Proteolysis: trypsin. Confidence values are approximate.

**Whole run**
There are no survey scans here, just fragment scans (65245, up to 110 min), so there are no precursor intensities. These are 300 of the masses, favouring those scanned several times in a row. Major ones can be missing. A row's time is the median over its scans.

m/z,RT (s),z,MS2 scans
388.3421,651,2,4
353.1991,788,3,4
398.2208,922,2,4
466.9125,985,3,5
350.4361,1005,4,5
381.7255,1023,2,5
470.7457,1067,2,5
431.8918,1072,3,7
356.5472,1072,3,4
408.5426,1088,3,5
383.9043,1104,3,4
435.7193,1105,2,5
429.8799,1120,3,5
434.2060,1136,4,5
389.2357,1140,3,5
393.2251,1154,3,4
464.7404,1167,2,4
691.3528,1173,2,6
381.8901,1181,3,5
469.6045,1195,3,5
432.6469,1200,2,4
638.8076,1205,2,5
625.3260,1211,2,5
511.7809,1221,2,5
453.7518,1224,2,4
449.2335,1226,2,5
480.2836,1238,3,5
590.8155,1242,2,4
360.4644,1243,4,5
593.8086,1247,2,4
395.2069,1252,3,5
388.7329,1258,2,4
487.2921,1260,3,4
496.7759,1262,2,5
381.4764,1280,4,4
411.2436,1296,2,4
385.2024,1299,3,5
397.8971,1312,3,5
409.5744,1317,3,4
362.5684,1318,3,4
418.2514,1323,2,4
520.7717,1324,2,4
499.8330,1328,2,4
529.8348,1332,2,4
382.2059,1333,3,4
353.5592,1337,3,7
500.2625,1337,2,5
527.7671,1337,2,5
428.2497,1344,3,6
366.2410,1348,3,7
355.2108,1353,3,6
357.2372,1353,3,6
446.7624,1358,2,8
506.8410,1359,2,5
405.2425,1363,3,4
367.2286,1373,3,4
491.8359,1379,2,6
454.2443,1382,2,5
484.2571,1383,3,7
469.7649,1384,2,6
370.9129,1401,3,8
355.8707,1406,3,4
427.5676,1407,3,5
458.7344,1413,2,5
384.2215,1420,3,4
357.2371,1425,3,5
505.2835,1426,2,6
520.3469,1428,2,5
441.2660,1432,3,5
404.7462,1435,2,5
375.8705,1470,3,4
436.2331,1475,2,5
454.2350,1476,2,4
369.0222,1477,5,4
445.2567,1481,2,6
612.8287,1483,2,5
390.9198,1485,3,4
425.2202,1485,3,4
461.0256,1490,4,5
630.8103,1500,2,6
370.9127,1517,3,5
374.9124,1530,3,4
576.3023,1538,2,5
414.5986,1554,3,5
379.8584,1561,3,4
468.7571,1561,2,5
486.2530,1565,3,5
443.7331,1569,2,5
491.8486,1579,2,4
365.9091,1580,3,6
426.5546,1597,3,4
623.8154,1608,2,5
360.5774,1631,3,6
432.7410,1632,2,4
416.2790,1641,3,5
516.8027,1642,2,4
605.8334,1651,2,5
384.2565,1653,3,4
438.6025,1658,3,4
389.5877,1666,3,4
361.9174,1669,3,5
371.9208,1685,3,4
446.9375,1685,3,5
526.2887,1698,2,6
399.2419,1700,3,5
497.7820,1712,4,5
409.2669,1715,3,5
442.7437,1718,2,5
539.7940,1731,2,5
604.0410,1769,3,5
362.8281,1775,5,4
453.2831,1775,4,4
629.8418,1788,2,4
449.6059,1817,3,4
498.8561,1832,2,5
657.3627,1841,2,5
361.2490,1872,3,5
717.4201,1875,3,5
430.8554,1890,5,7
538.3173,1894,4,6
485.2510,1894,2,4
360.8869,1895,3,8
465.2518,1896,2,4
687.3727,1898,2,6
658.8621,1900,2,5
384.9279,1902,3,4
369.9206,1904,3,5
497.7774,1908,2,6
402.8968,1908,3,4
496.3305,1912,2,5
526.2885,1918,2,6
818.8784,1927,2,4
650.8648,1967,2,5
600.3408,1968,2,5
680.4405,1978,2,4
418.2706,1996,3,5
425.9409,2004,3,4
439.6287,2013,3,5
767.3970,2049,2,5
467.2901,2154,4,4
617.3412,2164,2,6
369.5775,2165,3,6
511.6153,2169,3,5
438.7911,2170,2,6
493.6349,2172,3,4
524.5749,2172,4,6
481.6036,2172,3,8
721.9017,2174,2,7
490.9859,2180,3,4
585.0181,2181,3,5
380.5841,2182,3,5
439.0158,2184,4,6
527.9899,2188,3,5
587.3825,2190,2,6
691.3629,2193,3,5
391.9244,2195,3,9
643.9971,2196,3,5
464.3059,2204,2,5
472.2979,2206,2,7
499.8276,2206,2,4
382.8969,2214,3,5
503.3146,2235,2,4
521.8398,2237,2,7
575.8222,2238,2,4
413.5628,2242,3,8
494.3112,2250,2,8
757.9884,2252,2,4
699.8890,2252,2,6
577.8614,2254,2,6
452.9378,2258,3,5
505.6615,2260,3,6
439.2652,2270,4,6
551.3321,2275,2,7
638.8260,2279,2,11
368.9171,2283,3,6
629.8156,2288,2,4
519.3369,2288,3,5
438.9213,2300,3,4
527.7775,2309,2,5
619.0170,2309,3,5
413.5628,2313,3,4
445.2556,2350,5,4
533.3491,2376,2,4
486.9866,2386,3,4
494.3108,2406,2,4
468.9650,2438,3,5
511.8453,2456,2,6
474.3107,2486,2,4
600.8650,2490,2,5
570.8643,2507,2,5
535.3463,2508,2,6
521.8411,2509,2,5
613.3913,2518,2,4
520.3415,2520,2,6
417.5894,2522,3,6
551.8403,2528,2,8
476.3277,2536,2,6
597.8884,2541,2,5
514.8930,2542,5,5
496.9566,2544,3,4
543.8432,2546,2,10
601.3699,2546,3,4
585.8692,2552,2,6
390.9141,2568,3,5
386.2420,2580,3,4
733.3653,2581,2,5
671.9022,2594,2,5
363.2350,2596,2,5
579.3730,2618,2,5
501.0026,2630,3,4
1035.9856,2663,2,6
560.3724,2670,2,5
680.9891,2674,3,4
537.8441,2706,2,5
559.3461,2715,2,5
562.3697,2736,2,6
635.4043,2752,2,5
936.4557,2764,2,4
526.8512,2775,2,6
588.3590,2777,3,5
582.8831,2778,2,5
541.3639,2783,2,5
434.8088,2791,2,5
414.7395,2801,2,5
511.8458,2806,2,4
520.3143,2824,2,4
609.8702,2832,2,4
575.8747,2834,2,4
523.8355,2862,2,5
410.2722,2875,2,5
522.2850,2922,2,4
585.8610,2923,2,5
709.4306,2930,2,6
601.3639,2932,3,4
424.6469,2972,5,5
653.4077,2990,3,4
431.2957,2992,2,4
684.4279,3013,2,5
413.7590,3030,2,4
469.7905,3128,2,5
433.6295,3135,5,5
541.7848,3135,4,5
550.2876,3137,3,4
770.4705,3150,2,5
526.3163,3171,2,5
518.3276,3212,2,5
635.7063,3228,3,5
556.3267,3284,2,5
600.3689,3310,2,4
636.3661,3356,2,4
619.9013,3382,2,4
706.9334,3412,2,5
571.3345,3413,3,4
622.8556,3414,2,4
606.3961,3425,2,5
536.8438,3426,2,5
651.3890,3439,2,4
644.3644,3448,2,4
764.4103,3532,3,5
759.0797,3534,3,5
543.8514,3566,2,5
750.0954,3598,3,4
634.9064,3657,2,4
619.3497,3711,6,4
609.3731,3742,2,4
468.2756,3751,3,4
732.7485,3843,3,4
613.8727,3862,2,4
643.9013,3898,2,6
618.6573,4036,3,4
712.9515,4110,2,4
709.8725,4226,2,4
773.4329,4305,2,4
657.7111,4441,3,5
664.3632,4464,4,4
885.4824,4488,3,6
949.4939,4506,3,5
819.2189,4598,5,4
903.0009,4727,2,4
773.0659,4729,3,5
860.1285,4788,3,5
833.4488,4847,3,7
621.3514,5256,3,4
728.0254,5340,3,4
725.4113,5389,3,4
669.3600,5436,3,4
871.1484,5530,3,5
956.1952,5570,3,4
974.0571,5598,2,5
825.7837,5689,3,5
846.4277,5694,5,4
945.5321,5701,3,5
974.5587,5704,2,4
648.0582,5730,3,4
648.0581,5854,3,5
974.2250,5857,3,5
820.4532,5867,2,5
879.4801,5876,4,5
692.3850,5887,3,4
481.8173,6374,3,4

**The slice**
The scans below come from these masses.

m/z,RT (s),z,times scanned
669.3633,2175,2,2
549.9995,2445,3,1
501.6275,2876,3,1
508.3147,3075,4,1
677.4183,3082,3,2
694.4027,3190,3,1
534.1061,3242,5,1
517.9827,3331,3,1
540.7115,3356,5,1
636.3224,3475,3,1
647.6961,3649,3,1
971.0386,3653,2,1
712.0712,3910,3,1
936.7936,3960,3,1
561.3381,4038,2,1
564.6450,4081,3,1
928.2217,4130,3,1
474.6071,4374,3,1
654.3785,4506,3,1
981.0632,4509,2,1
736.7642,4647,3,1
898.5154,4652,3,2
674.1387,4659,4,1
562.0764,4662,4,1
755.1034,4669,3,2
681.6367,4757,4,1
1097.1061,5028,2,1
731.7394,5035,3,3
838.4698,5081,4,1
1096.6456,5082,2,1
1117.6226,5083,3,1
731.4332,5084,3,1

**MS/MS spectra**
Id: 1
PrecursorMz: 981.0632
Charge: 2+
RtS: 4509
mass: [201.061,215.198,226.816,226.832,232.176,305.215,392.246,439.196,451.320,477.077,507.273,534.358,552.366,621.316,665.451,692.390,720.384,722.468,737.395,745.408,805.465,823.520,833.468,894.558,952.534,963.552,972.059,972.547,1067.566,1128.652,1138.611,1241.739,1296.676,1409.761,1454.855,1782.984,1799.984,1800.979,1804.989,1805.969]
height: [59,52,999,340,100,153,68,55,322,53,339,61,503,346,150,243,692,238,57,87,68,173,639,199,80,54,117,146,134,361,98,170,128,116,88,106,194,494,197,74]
Interpreted peaks: {"720.38": "b4+", "833.47": "b5+", "552.37": "y2+", "1128.65": "y8+", "621.32": "b3+", "507.27": "b2+", "451.32": "y1+", "692.39": "a4+", "722.47": "y4+", "894.56": "y6+", "823.52": "y5+", "1241.74": "y9+", "305.22": "intact tag", "665.45": "y3+", "972.55": "p-NH3++", "1067.57": "b7+", "1296.68": "b10+", "972.06": "p-H2O++", "1409.76": "b11+", "1138.61": "b8+", "1454.86": "y11+", "392.25": "b1+", "534.36": "y2-H2O+"}
Likeliest peptide: (tmtpro)-SDNVIFSATGITK(tmtpro)
Certainty: 99%

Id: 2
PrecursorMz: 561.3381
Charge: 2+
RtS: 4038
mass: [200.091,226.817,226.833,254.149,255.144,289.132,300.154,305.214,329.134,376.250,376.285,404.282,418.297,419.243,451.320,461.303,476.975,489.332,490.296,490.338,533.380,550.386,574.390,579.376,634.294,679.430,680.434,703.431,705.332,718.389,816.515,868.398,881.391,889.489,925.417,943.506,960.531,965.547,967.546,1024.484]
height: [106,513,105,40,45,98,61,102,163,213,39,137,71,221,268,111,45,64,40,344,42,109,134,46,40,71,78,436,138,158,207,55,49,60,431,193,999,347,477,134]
Interpreted peaks: {"703.43": "b4+", "419.24": "y3+", "816.52": "b5+", "718.39": "y6+", "404.28": "b1+", "574.39": "b3+", "461.30": "b2+", "305.21": "intact tag", "289.13": "y2-NH3+", "300.15": "internal GIE", "376.29": "a1+"}
Likeliest peptide: (tmtpro)-VGIELMR
Certainty: 95%

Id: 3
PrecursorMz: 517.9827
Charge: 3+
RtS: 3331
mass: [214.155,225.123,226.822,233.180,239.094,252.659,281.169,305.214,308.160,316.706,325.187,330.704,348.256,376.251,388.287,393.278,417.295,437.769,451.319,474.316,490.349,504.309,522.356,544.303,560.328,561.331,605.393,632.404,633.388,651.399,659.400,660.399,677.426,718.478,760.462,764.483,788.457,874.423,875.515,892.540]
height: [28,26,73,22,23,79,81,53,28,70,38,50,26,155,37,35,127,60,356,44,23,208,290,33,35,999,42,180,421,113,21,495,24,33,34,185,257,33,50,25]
Interpreted peaks: {"561.33": "b3+", "660.40": "b4+", "633.39": "y3-H2O+", "451.32": "y1+", "522.36": "y2+", "788.46": "b5+", "504.31": "b2+", "764.48": "y4+", "632.40": "a4+", "376.25": "b1+", "651.40": "y3+", "437.77": "y5-H2O++", "305.21": "intact tag", "875.52": "y5-NH3+", "760.46": "a5+", "544.30": "b3-NH3+", "348.26": "a1+", "892.54": "y5+"}
Likeliest peptide: (tmtpro)-AQGVQLT(fo)AK(tmtpro)
Certainty: 90%

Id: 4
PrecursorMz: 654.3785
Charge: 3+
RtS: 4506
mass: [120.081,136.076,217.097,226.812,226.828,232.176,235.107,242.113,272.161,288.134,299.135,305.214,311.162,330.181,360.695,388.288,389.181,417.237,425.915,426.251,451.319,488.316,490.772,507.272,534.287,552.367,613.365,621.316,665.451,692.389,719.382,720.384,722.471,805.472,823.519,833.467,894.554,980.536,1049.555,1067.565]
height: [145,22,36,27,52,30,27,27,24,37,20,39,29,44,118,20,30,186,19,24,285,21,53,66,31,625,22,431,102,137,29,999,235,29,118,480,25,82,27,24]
Same neutral mass as scan 1, at another charge and at about the same time. Shared peaks include that scan's b5+, b7+, y1+, y2+, y3+, y4+, y5+ and y6+.
Interpreted peaks: {"720.38": "b4+", "552.37": "y2+", "833.47": "b5+", "621.32": "b3+", "451.32": "y1+", "722.47": "y4+", "120.08": "immonium F", "692.39": "a4+", "823.52": "y5+", "665.45": "y3+", "980.54": "b6+", "507.27": "b2+", "305.21": "intact tag", "217.10": "internal FS-H2O", "805.47": "a5+", "235.11": "internal FS", "1049.56": "b7-H2O+", "894.55": "y6+", "1067.57": "b7+", "272.16": "internal TGI"}
Likeliest peptide: (tmtpro)-SDNVIFSATGITK(tmtpro)
Certainty: 99%

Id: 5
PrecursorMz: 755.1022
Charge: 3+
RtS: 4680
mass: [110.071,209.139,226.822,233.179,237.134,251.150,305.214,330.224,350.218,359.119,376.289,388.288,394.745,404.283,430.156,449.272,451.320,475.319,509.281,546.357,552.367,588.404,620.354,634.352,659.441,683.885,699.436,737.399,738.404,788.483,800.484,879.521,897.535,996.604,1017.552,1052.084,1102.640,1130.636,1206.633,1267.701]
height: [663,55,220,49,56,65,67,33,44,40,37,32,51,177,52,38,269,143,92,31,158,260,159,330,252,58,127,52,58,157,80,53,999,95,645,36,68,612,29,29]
Interpreted peaks: {"897.54": "y5+", "110.07": "immonium H", "1017.55": "b7+", "1130.64": "b8+", "634.35": "b9++", "451.32": "y1+", "588.40": "b3+", "659.44": "b4+", "404.28": "b1+", "552.37": "y2+", "788.48": "b5+", "475.32": "b2+", "699.44": "y3+", "996.60": "y6+", "800.48": "y4+", "1102.64": "a8+", "305.21": "intact tag", "251.15": "internal LH", "683.89": "b10++", "237.13": "internal HV", "209.14": "internal HV-CO", "879.52": "y5-H2O+", "430.16": "internal AEND", "350.22": "y3++", "359.12": "internal END", "449.27": "y5++", "376.29": "a1+", "1267.70": "b9+"}
Likeliest peptide: (tmtpro)-VALAENDLHVPTFTK(tmtpro)
Certainty: 99%

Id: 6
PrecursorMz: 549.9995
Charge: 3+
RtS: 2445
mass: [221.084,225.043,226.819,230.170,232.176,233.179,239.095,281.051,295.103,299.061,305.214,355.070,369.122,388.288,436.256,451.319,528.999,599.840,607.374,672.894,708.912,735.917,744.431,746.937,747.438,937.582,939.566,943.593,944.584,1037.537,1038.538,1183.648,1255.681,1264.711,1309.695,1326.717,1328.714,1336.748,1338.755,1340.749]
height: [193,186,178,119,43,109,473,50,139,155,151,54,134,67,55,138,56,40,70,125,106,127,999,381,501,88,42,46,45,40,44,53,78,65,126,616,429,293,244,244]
Interpreted peaks: none made
Likeliest peptide: no reliable match

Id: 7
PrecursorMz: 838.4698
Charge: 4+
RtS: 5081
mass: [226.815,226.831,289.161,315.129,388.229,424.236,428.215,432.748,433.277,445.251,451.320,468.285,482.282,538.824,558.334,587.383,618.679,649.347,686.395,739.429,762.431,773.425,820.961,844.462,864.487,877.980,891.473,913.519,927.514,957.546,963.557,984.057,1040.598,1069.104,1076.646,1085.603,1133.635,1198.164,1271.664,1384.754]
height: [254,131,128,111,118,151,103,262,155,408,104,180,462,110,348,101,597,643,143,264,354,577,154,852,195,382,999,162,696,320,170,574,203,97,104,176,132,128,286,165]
Interpreted peaks: {"891.47": "b5+", "844.46": "y8+", "927.51": "b11++", "649.35": "b3+", "773.43": "y7+", "984.06": "b12++", "445.25": "y4+", "877.98": "b10++", "762.43": "b4+", "558.33": "y5+", "957.55": "y9+", "1271.66": "y12+", "739.43": "b8++", "1040.60": "b13++", "864.49": "internal PGK(tmtpro)YN", "1085.60": "y10+", "963.56": "internal PGK(tmtpro)YNV", "1384.75": "y13+", "820.96": "b9++", "686.40": "y6+", "1133.64": "b15++", "289.16": "y2+", "388.23": "y3+", "315.13": "internal GEQ", "428.22": "internal LGEQ", "587.38": "internal PGK(tmtpro)", "1069.10": "b14++"}
Likeliest peptide: (tmtpro)-QTDLEPGK(tmtpro)YNVILGEQLASQLGVNR
Certainty: 99%

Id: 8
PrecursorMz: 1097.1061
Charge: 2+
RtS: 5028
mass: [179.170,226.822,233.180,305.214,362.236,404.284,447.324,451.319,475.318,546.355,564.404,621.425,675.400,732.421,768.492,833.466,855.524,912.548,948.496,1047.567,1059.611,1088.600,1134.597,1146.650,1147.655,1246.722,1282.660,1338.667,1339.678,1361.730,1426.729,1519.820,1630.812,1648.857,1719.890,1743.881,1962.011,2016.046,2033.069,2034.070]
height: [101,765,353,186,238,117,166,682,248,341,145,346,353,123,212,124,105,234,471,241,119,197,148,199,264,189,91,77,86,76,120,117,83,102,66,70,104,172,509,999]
Interpreted peaks: {"451.32": "y1+", "948.50": "b7+", "675.40": "b4+", "621.43": "y3+", "546.36": "b3+", "1147.66": "y8+ 13C", "475.32": "b2+", "1047.57": "b8+", "362.24": "b1+", "912.55": "y6+", "768.49": "y4+", "1146.65": "y8+", "1088.60": "p-NH3++", "305.21": "intact tag", "447.32": "a2+", "1134.60": "b9+", "564.40": "y2+", "833.47": "b6+", "732.42": "b5+", "1059.61": "y7+", "855.52": "y5+"}
Likeliest peptide: (tmtpro)-GLAQ(deam)GTDVSFGSFGLK(tmtpro)
Certainty: 99%

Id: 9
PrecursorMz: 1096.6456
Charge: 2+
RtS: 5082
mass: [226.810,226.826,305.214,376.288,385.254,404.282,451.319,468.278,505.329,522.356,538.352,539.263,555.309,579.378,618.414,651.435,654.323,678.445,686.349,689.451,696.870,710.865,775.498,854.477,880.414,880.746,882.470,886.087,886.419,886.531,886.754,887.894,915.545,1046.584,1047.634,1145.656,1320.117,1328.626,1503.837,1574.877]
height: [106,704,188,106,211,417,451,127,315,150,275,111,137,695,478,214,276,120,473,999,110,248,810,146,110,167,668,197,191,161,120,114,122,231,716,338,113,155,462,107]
Interpreted peaks: {"689.45": "b4+", "1047.63": "y7+", "618.41": "b3+", "1503.84": "y11+", "451.32": "y1+", "404.28": "b1+", "1145.66": "b8+", "505.33": "b2+", "538.35": "y2+", "1046.58": "b7+", "651.44": "y3+", "305.21": "intact tag", "915.55": "b6+", "1574.88": "y12+", "376.29": "a1+"}
Likeliest peptide: (tmtpro)-VTLAPEMVPAEVISK(tmtpro)
Certainty: 99%

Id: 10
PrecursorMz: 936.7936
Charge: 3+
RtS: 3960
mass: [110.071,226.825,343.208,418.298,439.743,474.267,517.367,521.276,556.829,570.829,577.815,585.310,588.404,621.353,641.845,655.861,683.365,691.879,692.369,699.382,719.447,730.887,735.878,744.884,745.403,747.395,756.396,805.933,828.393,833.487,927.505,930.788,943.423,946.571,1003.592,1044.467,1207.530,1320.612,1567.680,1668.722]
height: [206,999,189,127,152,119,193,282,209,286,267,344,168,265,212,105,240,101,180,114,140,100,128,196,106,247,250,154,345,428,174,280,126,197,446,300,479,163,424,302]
Interpreted peaks: {"1207.53": "y10+", "1003.59": "b8+", "833.49": "b6+", "1567.68": "y13+", "828.39": "y7+", "585.31": "y5+", "1668.72": "y14+", "1044.47": "y9+", "570.83": "b9++", "930.79": "p-H2O+++", "621.35": "b10++", "110.07": "immonium H", "946.57": "b7+", "744.88": "b12++", "517.37": "b2+", "343.21": "y3+", "588.40": "b3+", "1320.61": "y11+", "719.45": "b4+", "735.88": "b12-H2O++", "418.30": "b1+", "943.42": "y8+", "655.86": "b11-H2O++"}
Likeliest peptide: (tmtpro)-LVAMGGIGHTSC(cam)LYTDQDNQPAR
Certainty: 99%

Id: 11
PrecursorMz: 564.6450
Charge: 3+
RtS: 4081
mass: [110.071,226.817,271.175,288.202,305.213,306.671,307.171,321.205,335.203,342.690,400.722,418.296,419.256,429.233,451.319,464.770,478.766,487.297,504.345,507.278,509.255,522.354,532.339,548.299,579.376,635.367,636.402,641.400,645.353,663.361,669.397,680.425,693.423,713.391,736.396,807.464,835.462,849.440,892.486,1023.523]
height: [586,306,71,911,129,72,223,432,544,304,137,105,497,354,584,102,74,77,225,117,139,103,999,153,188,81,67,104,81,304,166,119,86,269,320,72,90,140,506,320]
Interpreted peaks: {"532.34": "b2+", "288.20": "y2+", "110.07": "immonium H", "335.20": "b3++", "892.49": "y8+", "419.26": "b1+", "429.23": "b5++", "1023.52": "y9+", "736.40": "y6+", "504.35": "a2+", "669.40": "b3+", "400.72": "b4++", "305.21": "intact tag", "507.28": "b7++", "641.40": "a3+", "835.46": "y7+", "645.35": "b9++", "478.77": "b6++", "271.18": "y2-NH3+"}
Likeliest peptide: (tmtpro)-NLHMGVGLYDIR
Certainty: 99%
Probably co-isolated: (tmtpro)-LFAGNATPELAQR, charge 3, m/z 564.65; its peaks: y4+ 487.30, b3+ 636.40, b4+ 693.42, y6+ 713.39, b5+ 807.46

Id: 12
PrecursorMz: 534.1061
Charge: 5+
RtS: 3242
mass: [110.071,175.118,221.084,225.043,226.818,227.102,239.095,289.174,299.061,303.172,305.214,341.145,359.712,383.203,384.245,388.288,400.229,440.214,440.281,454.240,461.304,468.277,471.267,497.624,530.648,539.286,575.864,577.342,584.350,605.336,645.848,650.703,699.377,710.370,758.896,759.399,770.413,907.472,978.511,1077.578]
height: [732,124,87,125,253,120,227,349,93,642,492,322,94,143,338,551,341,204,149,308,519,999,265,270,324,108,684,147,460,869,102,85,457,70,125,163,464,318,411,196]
Interpreted peaks: {"468.28": "b1+", "605.34": "b2+", "110.07": "immonium H", "575.86": "b4++", "305.21": "intact tag", "770.41": "y7+", "584.35": "y5+", "699.38": "y6+", "978.51": "y9+", "400.23": "y3+", "384.25": "b4+++", "530.65": "b8+++", "341.15": "internal PEN", "907.47": "y8+", "454.24": "y8++", "497.62": "b7+++", "471.27": "y4+", "440.21": "internal PENV", "1077.58": "y10+", "759.40": "y14++ 13C", "440.28": "a1+", "577.34": "a2+", "383.20": "y3-NH3+", "758.90": "y14++", "175.12": "y1+", "227.10": "internal PE", "645.85": "y12++", "359.71": "b3++", "710.37": "y13++"}
Likeliest peptide: (tmtpro)-YHIK(tmtpro)PENVVAHADIAPQR
Certainty: 99%

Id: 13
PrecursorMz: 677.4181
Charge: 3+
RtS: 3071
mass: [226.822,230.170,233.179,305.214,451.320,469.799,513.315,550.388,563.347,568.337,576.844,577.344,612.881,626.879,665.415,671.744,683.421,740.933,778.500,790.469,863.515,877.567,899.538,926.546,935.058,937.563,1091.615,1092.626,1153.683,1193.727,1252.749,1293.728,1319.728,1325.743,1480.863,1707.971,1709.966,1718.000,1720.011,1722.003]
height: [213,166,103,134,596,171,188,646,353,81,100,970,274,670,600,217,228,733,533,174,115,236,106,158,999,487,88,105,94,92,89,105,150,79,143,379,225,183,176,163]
Interpreted peaks: {"577.34": "b5++", "740.93": "b8++", "626.88": "b6++", "550.39": "y2+", "665.42": "y3+", "451.32": "y1+", "778.50": "y4+", "877.57": "y5+", "683.42": "b7++", "671.74": "p-NH3+++", "513.32": "b4++", "790.47": "b9++", "469.80": "b3++", "1480.86": "b8+", "305.21": "intact tag", "1293.73": "y9+", "1153.68": "b5+", "1252.75": "b6+", "568.34": "b5-H2O++"}
Likeliest peptide: (tmtpro)-K(tmtpro)SNSQVIDVK(tmtpro)
Certainty: 99%

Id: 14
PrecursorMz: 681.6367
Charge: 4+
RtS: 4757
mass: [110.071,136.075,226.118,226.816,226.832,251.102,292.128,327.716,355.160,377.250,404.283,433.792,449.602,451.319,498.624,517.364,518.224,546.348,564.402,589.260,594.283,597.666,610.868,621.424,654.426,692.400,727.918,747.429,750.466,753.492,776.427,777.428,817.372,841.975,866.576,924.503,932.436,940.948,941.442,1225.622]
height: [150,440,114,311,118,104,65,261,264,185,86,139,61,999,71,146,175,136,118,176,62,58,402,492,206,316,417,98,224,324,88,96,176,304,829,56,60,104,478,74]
Interpreted peaks: {"451.32": "y1+", "866.58": "b5+", "621.42": "y3+", "136.08": "immonium Y", "727.92": "b10++", "610.87": "b8++", "753.49": "b4+", "692.40": "b9++", "841.98": "b12++", "355.16": "internal PQE", "327.72": "b3++", "750.47": "y4+", "654.43": "b3+", "377.25": "b4++", "589.26": "internal PQEYA", "518.22": "internal PQEY", "110.07": "immonium H", "517.36": "b2+", "433.79": "b5++", "546.35": "b7++", "564.40": "y2+", "226.12": "internal PQ", "404.28": "b1+", "292.13": "internal YQ"}
Likeliest peptide: (tmtpro)-VLHVIPQEYAIDYQEGIK(tmtpro)
Certainty: 99%

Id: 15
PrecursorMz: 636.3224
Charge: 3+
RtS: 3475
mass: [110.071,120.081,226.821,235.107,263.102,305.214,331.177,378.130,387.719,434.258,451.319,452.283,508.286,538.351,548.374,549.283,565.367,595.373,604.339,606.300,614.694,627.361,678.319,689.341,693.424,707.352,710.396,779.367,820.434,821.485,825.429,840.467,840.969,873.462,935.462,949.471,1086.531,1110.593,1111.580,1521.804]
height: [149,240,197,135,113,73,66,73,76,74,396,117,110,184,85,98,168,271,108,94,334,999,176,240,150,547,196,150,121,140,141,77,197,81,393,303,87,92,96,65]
Interpreted peaks: {"707.35": "b4+", "451.32": "y1+", "935.46": "b6+", "595.37": "y3+", "689.34": "b4-H2O+", "120.08": "immonium F", "710.40": "y4+", "538.35": "y2+", "825.43": "y5+", "235.11": "internal DF-CO", "820.43": "b5+", "263.10": "internal DF", "549.28": "b2+", "606.30": "b3+", "434.26": "b1+", "378.13": "internal DFD", "305.21": "intact tag"}
Likeliest peptide: (tmtpro)-EDGTIDFDDGSK(tmtpro)
Certainty: 99%
Probably co-isolated: (tmtpro)-FLQQHGITPNYER, charge 3, m/z 636.34; its peaks: b2+ 565.37, y5+ 678.32, b3+ 693.42, y6+ 779.37, b4+ 821.49, y8+ 949.47, y9+ 1086.53

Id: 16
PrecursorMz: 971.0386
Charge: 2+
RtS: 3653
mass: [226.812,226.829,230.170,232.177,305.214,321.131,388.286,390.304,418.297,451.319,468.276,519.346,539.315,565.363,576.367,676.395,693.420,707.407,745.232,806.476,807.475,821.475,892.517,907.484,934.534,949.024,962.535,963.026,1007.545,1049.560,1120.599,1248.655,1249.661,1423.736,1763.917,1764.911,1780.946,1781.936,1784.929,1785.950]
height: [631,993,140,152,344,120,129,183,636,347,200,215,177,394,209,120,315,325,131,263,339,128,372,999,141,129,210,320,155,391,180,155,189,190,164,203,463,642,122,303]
Interpreted peaks: {"418.30": "b1+", "565.36": "y2+", "1049.56": "b7+", "892.52": "y5+", "451.32": "y1+", "305.21": "intact tag", "707.41": "b4+", "693.42": "y3+", "806.48": "b5+", "519.35": "b2+", "576.37": "b3+", "1249.66": "b9+ 13C", "390.30": "a1+", "1120.60": "b8+", "1007.55": "y6+", "1248.66": "b9+", "934.53": "b6+", "821.48": "y4+", "676.40": "y3-NH3+"}
Likeliest peptide: (tmtpro)-LTGMVQDAQQNK(tmtpro)
Certainty: 99%

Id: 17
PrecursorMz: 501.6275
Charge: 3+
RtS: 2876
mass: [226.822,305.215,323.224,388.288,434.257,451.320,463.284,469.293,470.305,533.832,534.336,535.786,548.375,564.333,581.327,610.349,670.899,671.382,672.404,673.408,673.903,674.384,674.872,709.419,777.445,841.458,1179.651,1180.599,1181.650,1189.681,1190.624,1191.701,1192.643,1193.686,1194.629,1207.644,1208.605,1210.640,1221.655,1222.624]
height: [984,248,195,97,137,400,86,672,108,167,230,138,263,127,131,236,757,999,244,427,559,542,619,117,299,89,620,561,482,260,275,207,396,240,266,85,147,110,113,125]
Interpreted peaks: {"451.32": "y1+", "548.38": "y2+", "305.22": "intact tag", "434.26": "b1+", "581.33": "b2+"}
Likeliest peptide: (tmtpro)-EFMSRPK(tmtpro)
Certainty: 90%

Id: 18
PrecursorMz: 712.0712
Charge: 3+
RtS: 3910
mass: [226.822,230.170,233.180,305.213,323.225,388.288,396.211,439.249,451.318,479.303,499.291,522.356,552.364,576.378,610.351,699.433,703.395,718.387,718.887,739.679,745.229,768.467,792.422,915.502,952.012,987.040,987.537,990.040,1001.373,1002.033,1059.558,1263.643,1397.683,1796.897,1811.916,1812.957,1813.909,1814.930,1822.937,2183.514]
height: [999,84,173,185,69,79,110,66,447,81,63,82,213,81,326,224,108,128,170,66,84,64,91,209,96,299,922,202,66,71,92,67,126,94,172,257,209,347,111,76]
Interpreted peaks: {"451.32": "y1+", "610.35": "b5++", "699.43": "y3+", "552.36": "y2+", "915.50": "y5+", "305.21": "intact tag", "718.89": "b7++ 13C", "718.39": "b7++", "1397.68": "y9+", "479.30": "b3++"}
Likeliest peptide: (tmtpro)-K(tmtpro)GYFDSEFTK(tmtpro)
Certainty: 99%

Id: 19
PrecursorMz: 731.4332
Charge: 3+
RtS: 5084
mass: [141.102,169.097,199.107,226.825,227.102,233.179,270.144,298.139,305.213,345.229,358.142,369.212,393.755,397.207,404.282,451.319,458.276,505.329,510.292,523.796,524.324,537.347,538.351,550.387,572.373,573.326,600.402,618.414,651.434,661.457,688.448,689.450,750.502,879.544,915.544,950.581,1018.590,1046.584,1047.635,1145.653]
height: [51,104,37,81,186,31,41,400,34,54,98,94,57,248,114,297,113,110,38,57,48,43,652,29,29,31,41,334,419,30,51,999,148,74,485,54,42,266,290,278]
Same neutral mass as scan 9, in a different charge state and at about the same time. Recurring here: scan 9's b4+, b6+, b7+, b8+, y1+, y2+, y3+ and y7+.
Interpreted peaks: {"689.45": "b4+", "538.35": "y2+", "915.54": "b6+", "651.43": "y3+", "298.14": "internal APE", "618.41": "b3+", "451.32": "y1+", "1047.64": "y7+", "1145.65": "b8+", "1046.58": "b7+", "397.21": "internal VPAE", "227.10": "internal PE", "750.50": "y4+", "404.28": "b1+", "505.33": "b2+", "169.10": "internal AP", "358.14": "internal PEM", "879.54": "y5+", "950.58": "y6+", "141.10": "internal AP-CO", "524.32": "y7++", "1018.59": "a7+", "600.40": "b3-H2O+", "510.29": "internal PAEVI", "199.11": "internal PE-CO", "305.21": "intact tag", "661.46": "a4+"}
Likeliest peptide: (tmtpro)-VTLAPEMVPAEVISK(tmtpro)
Certainty: 99%

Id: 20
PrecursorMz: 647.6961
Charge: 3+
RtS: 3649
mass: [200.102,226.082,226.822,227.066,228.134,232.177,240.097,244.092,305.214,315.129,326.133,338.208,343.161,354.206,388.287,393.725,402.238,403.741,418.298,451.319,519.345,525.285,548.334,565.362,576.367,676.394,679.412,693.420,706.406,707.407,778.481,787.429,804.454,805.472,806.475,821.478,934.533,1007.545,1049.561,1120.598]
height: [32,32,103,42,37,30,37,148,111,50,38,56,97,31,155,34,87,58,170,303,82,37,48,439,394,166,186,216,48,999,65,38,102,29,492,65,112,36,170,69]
The same neutral mass as scan 16, at another charge and at about the same time. Shared peaks include scan 16's b6+, b7+, b8+, y1+, y2+, y3+, y4+ and y6+.
Interpreted peaks: {"707.41": "b4+", "806.48": "b5+", "565.36": "y2+", "576.37": "b3+", "451.32": "y1+", "693.42": "y3+", "679.41": "a4+", "418.30": "b1+", "1049.56": "b7+", "676.39": "y3-NH3+", "244.09": "internal QD", "934.53": "b6+", "305.21": "intact tag", "804.45": "y4-NH3+", "343.16": "internal VQD", "519.35": "b2+", "1120.60": "b8+", "821.48": "y4+", "778.48": "a5+", "315.13": "internal QDA", "548.33": "y2-NH3+", "228.13": "internal VQ", "1007.55": "y6+", "200.10": "internal AQ"}
Likeliest peptide: (tmtpro)-LTGMVQDAQQNK(tmtpro)
Certainty: 99%

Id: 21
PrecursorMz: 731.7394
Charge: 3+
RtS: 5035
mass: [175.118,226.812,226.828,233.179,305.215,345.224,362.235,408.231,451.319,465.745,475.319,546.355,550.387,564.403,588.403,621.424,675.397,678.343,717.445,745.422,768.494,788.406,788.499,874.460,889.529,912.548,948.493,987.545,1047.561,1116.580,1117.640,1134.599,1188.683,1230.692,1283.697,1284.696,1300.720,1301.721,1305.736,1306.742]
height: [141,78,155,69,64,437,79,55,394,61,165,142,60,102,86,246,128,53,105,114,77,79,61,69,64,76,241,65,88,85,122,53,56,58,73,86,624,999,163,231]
The same neutral mass as scan 8, at another charge and at about the same time. Shared peaks include that scan's b7+, b8+, b9+, y1+, y2+, y3+, y4+ and y6+.
Interpreted peaks: {"451.32": "y1+", "621.42": "y3+", "948.49": "b7+", "475.32": "b2+", "546.36": "b3+", "675.40": "b4+", "564.40": "y2+", "1047.56": "b8+", "1116.58": "b9-H2O+", "362.24": "b1+", "768.49": "y4+", "912.55": "y6+", "305.22": "intact tag", "1134.60": "b9+"}
Likeliest peptide: (tmtpro)-GLAQ(deam)GTDVSFGSFGLK(tmtpro)
Certainty: 99%

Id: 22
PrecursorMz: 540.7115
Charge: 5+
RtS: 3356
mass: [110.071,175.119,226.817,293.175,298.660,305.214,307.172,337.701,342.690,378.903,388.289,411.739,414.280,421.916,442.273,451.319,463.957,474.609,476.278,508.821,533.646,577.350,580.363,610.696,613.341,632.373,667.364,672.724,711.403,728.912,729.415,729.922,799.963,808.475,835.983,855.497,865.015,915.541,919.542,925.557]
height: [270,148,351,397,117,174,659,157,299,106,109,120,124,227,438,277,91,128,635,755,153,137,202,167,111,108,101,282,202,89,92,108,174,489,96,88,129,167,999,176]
Interpreted peaks: {"307.17": "b3++", "476.28": "b2+", "808.48": "y11++", "342.69": "b4++", "672.72": "y14+++", "110.07": "immonium H", "799.96": "y11-NH3++", "305.21": "intact tag", "915.54": "y13++", "610.70": "y13+++", "175.12": "y1+", "865.02": "y12++", "298.66": "b3-NH3++", "613.34": "b3+", "463.96": "y9+++"}
Likeliest peptide: (tmtpro)-GNHAWTLPEESSRPIIK(tmtpro)R
Certainty: 90%

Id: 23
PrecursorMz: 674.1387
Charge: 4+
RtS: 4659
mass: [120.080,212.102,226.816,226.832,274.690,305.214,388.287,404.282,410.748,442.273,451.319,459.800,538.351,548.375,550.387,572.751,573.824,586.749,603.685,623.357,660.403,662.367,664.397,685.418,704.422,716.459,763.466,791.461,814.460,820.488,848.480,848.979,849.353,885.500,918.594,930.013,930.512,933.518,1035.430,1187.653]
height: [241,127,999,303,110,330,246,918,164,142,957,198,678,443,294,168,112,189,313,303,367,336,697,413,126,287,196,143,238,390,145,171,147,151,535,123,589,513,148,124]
Interpreted peaks: {"451.32": "y1+", "404.28": "b1+", "664.40": "b3+", "538.35": "y2+", "685.42": "y3+", "820.49": "b5+", "305.21": "intact tag", "120.08": "immonium F", "814.46": "y4+", "763.47": "b4+", "848.98": "b10++ 13C", "885.50": "y5+", "848.48": "b10++", "791.46": "b9++", "704.42": "internal GVDK(tmtpro)"}
Likeliest peptide: (tmtpro)-VPYVGVDK(tmtpro)DNLAEFSK(tmtpro)
Certainty: 99%

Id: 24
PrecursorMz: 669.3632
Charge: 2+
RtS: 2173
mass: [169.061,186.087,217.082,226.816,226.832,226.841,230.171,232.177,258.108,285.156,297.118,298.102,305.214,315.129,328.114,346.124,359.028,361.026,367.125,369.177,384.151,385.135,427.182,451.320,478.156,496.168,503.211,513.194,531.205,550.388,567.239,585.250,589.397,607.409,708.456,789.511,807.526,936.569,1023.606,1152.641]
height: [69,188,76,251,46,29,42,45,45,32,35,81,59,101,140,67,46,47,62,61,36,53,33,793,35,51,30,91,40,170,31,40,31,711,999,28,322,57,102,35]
Interpreted peaks: {"708.46": "y4+", "451.32": "y1+", "607.41": "y3+", "807.53": "y5+", "186.09": "b2+", "550.39": "y2+", "328.11": "internal ESE-H2O", "1023.61": "y7+", "315.13": "b3+", "513.19": "b5-H2O+", "298.10": "b3-NH3+", "217.08": "internal ES", "169.06": "b2-NH3+", "346.12": "internal ESE", "305.21": "intact tag", "936.57": "y6+", "385.14": "b4-NH3+", "258.11": "internal QE", "531.21": "b5+", "384.15": "b4-H2O+", "297.12": "b3-H2O+", "1152.64": "y8+", "589.40": "y3-H2O+", "503.21": "a5+", "789.51": "y5-H2O+"}
Likeliest peptide: GQESEVTGVK(tmtpro)
Certainty: 99%

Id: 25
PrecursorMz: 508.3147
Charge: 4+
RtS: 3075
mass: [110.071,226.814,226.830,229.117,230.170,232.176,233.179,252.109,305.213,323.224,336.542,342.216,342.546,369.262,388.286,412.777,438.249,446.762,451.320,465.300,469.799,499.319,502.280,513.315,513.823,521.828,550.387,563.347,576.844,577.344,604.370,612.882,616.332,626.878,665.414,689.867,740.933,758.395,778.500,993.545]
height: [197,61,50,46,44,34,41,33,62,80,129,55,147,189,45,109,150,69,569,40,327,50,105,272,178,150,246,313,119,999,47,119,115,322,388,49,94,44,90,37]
The same neutral mass as scan 13, in a different charge state and at about the same time. Shared peaks include that scan's b4++, b5++, b6++, b8++, y1+, y2+, y3+ and y4+.
Interpreted peaks: {"577.34": "b5++", "451.32": "y1+", "665.41": "y3+", "469.80": "b3++", "626.88": "b6++", "513.32": "b4++", "550.39": "y2+", "369.26": "b1++", "412.78": "b2++", "740.93": "b8++", "778.50": "y4+", "305.21": "intact tag", "229.12": "internal ID"}
Likeliest peptide: (tmtpro)-K(tmtpro)SNSQVIDVK(tmtpro)
Certainty: 99%

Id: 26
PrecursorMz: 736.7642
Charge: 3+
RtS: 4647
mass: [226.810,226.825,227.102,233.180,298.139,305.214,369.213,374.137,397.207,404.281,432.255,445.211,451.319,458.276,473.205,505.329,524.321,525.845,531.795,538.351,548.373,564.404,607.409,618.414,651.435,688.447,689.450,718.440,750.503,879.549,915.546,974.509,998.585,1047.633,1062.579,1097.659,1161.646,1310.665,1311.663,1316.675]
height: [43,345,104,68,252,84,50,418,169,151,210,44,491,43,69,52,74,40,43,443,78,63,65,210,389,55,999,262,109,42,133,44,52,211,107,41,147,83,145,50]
Against scan 19, the neutral mass is about 15.99 Da heavier. Shared peaks include that scan's b6+, y1+, y2+, y3+, y4+, y5+, y7+ and y7++. Moved by the same mass: scan 19's b7+ to 1062.58, b8+ to 1161.65.
Interpreted peaks: {"689.45": "b4+", "451.32": "y1+", "538.35": "y2+", "374.14": "internal PEM(ox)", "651.44": "y3+", "298.14": "internal APE", "1047.63": "y7+", "618.41": "b3+", "397.21": "internal VPAE", "404.28": "b1+", "1161.65": "b8+", "915.55": "b6+", "750.50": "y4+", "1062.58": "b7+", "227.10": "internal PE", "305.21": "intact tag", "524.32": "y7++", "473.21": "internal PEM(ox)V", "998.59": "b7-CH4SO+", "505.33": "b2+", "879.55": "y5+"}
Likeliest peptide: (tmtpro)-VTLAPEM(ox)VPAEVISK(tmtpro)
Certainty: 99%

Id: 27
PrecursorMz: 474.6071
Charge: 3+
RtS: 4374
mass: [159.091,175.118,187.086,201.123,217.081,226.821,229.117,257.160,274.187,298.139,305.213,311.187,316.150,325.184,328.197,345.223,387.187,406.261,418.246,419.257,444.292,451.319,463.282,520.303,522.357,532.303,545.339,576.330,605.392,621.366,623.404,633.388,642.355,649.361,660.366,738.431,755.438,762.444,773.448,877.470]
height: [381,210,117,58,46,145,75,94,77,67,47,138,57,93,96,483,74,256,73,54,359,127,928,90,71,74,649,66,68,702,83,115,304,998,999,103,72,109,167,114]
Interpreted peaks: {"660.37": "y6+", "649.36": "b3+", "463.28": "b2+", "621.37": "a3+", "545.34": "y5+", "345.22": "y3+", "159.09": "immonium W", "444.29": "y4+", "642.36": "y6-H2O+", "406.26": "b1+", "175.12": "y1+", "773.45": "y7+", "877.47": "b5+", "762.44": "b4+", "328.20": "y3-NH3+", "257.16": "y2-NH3+", "274.19": "y2+", "229.12": "internal LD", "387.19": "internal DTVA", "755.44": "y7-H2O+", "298.14": "internal DTV-H2O", "201.12": "internal TV", "316.15": "internal DTV", "305.21": "intact tag", "217.08": "internal DT"}
Likeliest peptide: (tmtpro)-TGWLDTVAVR
Certainty: 99%

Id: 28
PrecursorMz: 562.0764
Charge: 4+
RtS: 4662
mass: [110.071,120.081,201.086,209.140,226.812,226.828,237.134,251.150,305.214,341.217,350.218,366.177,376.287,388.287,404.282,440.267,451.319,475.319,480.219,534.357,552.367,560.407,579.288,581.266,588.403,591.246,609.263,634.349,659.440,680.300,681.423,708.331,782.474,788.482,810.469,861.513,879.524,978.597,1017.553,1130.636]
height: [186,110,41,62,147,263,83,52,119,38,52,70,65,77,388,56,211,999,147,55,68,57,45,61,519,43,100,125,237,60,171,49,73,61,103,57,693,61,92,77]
Interpreted peaks: none made
Likeliest peptide: unknown

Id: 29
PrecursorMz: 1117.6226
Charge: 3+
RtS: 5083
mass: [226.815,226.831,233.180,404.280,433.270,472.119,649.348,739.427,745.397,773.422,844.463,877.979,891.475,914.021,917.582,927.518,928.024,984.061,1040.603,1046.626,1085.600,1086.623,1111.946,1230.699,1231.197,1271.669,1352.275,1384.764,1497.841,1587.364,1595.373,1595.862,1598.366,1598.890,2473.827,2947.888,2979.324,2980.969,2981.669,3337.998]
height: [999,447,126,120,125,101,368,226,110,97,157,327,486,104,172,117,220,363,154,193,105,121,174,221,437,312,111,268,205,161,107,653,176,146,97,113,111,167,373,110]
The same neutral mass as scan 7, in a different charge state and at about the same time. The peaks in common include scan 7's b11++, b12++, b13++, y7+, y8+, y10+, y12+ and y13+.
Interpreted peaks: {"891.48": "b5+", "1231.20": "y20++ 13C", "649.35": "b3+", "984.06": "b12++", "877.98": "b10++", "1271.67": "y12+", "1384.76": "y13+", "739.43": "b8++", "1230.70": "y20++", "928.02": "b11++ 13C", "1497.84": "y14+", "1111.95": "p-NH3+++", "844.46": "y8+", "1040.60": "b13++", "433.27": "b1+", "927.52": "b11++", "745.40": "b4-NH3+", "1085.60": "y10+", "773.42": "y7+"}
Likeliest peptide: (tmtpro)-QTDLEPGK(tmtpro)YNVILGEQLASQLGVNR
Certainty: 90%

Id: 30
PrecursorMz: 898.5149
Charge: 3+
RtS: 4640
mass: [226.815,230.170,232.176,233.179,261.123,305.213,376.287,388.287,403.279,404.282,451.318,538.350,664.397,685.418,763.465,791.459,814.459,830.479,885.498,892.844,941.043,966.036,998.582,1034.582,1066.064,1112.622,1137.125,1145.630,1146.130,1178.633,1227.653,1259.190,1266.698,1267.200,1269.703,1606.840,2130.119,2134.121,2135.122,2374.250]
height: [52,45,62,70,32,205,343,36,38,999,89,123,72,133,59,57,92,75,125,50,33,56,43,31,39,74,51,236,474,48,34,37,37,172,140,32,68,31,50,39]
Same neutral mass as scan 23, at another charge and at about the same time. The peaks in common include that scan's b3+, b4+, b9++, y1+, y2+, y3+, y4+ and y5+.
Interpreted peaks: {"404.28": "b1+", "1146.13": "y15++ 13C", "376.29": "a1+", "1145.63": "y15++", "305.21": "intact tag", "685.42": "y3+", "885.50": "y5+", "538.35": "y2+", "814.46": "y4+", "451.32": "y1+", "830.48": "y9++", "1112.62": "y7+", "664.40": "b3+", "763.47": "b4+", "791.46": "b9++", "966.04": "y12++", "1137.13": "y15-NH3++", "892.84": "p-NH3+++", "998.58": "y6+", "1227.65": "y8+", "261.12": "internal PY", "1034.58": "b7+"}
Likeliest peptide: (tmtpro)-VPYVGVDK(tmtpro)DNLAEFSK(tmtpro)
Certainty: 99%

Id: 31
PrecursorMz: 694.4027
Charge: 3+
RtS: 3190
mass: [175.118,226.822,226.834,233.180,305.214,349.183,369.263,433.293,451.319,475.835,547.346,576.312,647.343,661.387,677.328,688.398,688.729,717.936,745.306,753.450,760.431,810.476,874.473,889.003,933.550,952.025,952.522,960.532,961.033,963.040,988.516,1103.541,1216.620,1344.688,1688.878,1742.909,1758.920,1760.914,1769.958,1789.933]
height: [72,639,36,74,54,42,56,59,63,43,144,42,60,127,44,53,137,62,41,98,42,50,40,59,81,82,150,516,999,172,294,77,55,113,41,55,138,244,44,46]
Interpreted peaks: {"988.52": "y9+", "547.35": "b4++", "688.73": "p-NH3+++", "661.39": "b6++", "1344.69": "y12+", "753.45": "b8++", "1103.54": "y10+", "175.12": "y1+", "717.94": "b7++", "647.34": "y6+", "433.29": "b2++", "369.26": "b1++", "1216.62": "y11+", "305.21": "intact tag", "688.40": "p-H2O+++", "810.48": "b9++", "760.43": "y7+", "576.31": "y5+", "349.18": "y3+", "874.47": "y8+"}
Likeliest peptide: (tmtpro)-K(tmtpro)QLDNNLANISSR
Certainty: 99%

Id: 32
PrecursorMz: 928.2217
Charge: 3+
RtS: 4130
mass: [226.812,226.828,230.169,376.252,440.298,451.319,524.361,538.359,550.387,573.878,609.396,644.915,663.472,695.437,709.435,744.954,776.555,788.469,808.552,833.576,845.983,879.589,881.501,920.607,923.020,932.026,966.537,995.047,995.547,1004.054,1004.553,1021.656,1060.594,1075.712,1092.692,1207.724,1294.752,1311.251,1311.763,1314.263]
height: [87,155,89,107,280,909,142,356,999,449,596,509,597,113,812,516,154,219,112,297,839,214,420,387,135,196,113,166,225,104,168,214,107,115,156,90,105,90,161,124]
Interpreted peaks: {"550.39": "y2+", "451.32": "y1+", "845.98": "b12++", "709.44": "b9++", "663.47": "y3+", "609.40": "b7++", "744.95": "b10++", "644.92": "b8++", "573.88": "b6++", "881.50": "b13++", "920.61": "y6+", "538.36": "b5++", "833.58": "y5+", "440.30": "b3++", "995.55": "b16-NH3++", "788.47": "b11++", "1021.66": "y7+", "879.59": "b3+", "932.03": "b14++", "1004.55": "b16++ 13C", "995.05": "b16-H2O++", "1092.69": "y8+", "776.56": "y4+", "923.02": "b14-H2O++", "1075.71": "b5+", "966.54": "b15-H2O++", "808.55": "b2+", "1060.59": "b17++", "376.25": "b1+", "1294.75": "y10+", "1004.05": "b16++", "1207.72": "y9+"}
Likeliest peptide: (tmtpro)-AK(tmtpro)APVAAAEASDATSGLIVK(tmtpro)
Certainty: 99%

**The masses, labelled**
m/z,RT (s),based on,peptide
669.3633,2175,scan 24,GQESEVTGVK(tmtpro)
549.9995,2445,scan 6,unknown
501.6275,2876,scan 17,(tmtpro)-EFMSRPK(tmtpro)
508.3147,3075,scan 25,(tmtpro)-K(tmtpro)SNSQVIDVK(tmtpro)
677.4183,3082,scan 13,(tmtpro)-K(tmtpro)SNSQVIDVK(tmtpro)
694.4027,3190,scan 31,(tmtpro)-K(tmtpro)QLDNNLANISSR
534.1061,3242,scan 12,(tmtpro)-YHIK(tmtpro)PENVVAHADIAPQR
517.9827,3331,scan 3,(tmtpro)-AQGVQLT(fo)AK(tmtpro)
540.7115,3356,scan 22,(tmtpro)-GNHAWTLPEESSRPIIK(tmtpro)R
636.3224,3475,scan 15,(tmtpro)-EDGTIDFDDGSK(tmtpro)
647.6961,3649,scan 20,(tmtpro)-LTGMVQDAQQNK(tmtpro)
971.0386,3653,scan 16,(tmtpro)-LTGMVQDAQQNK(tmtpro)
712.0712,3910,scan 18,(tmtpro)-K(tmtpro)GYFDSEFTK(tmtpro)
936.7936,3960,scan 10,(tmtpro)-LVAMGGIGHTSC(cam)LYTDQDNQPAR
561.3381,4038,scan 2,(tmtpro)-VGIELMR
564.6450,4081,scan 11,(tmtpro)-NLHMGVGLYDIR
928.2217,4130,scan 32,(tmtpro)-AK(tmtpro)APVAAAEASDATSGLIVK(tmtpro)
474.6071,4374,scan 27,(tmtpro)-TGWLDTVAVR
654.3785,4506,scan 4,(tmtpro)-SDNVIFSATGITK(tmtpro)
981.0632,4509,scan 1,(tmtpro)-SDNVIFSATGITK(tmtpro)
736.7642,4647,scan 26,(tmtpro)-VTLAPEM(ox)VPAEVISK(tmtpro)
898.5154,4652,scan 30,(tmtpro)-VPYVGVDK(tmtpro)DNLAEFSK(tmtpro)
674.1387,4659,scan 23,(tmtpro)-VPYVGVDK(tmtpro)DNLAEFSK(tmtpro)
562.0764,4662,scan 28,unknown
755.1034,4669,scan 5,(tmtpro)-VALAENDLHVPTFTK(tmtpro)
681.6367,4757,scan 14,(tmtpro)-VLHVIPQEYAIDYQEGIK(tmtpro)
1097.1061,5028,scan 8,(tmtpro)-GLAQ(deam)GTDVSFGSFGLK(tmtpro)
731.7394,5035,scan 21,(tmtpro)-GLAQ(deam)GTDVSFGSFGLK(tmtpro)
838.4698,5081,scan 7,(tmtpro)-QTDLEPGK(tmtpro)YNVILGEQLASQLGVNR
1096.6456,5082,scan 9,(tmtpro)-VTLAPEMVPAEVISK(tmtpro)
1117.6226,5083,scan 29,(tmtpro)-QTDLEPGK(tmtpro)YNVILGEQLASQLGVNR
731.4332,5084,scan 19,(tmtpro)-VTLAPEMVPAEVISK(tmtpro)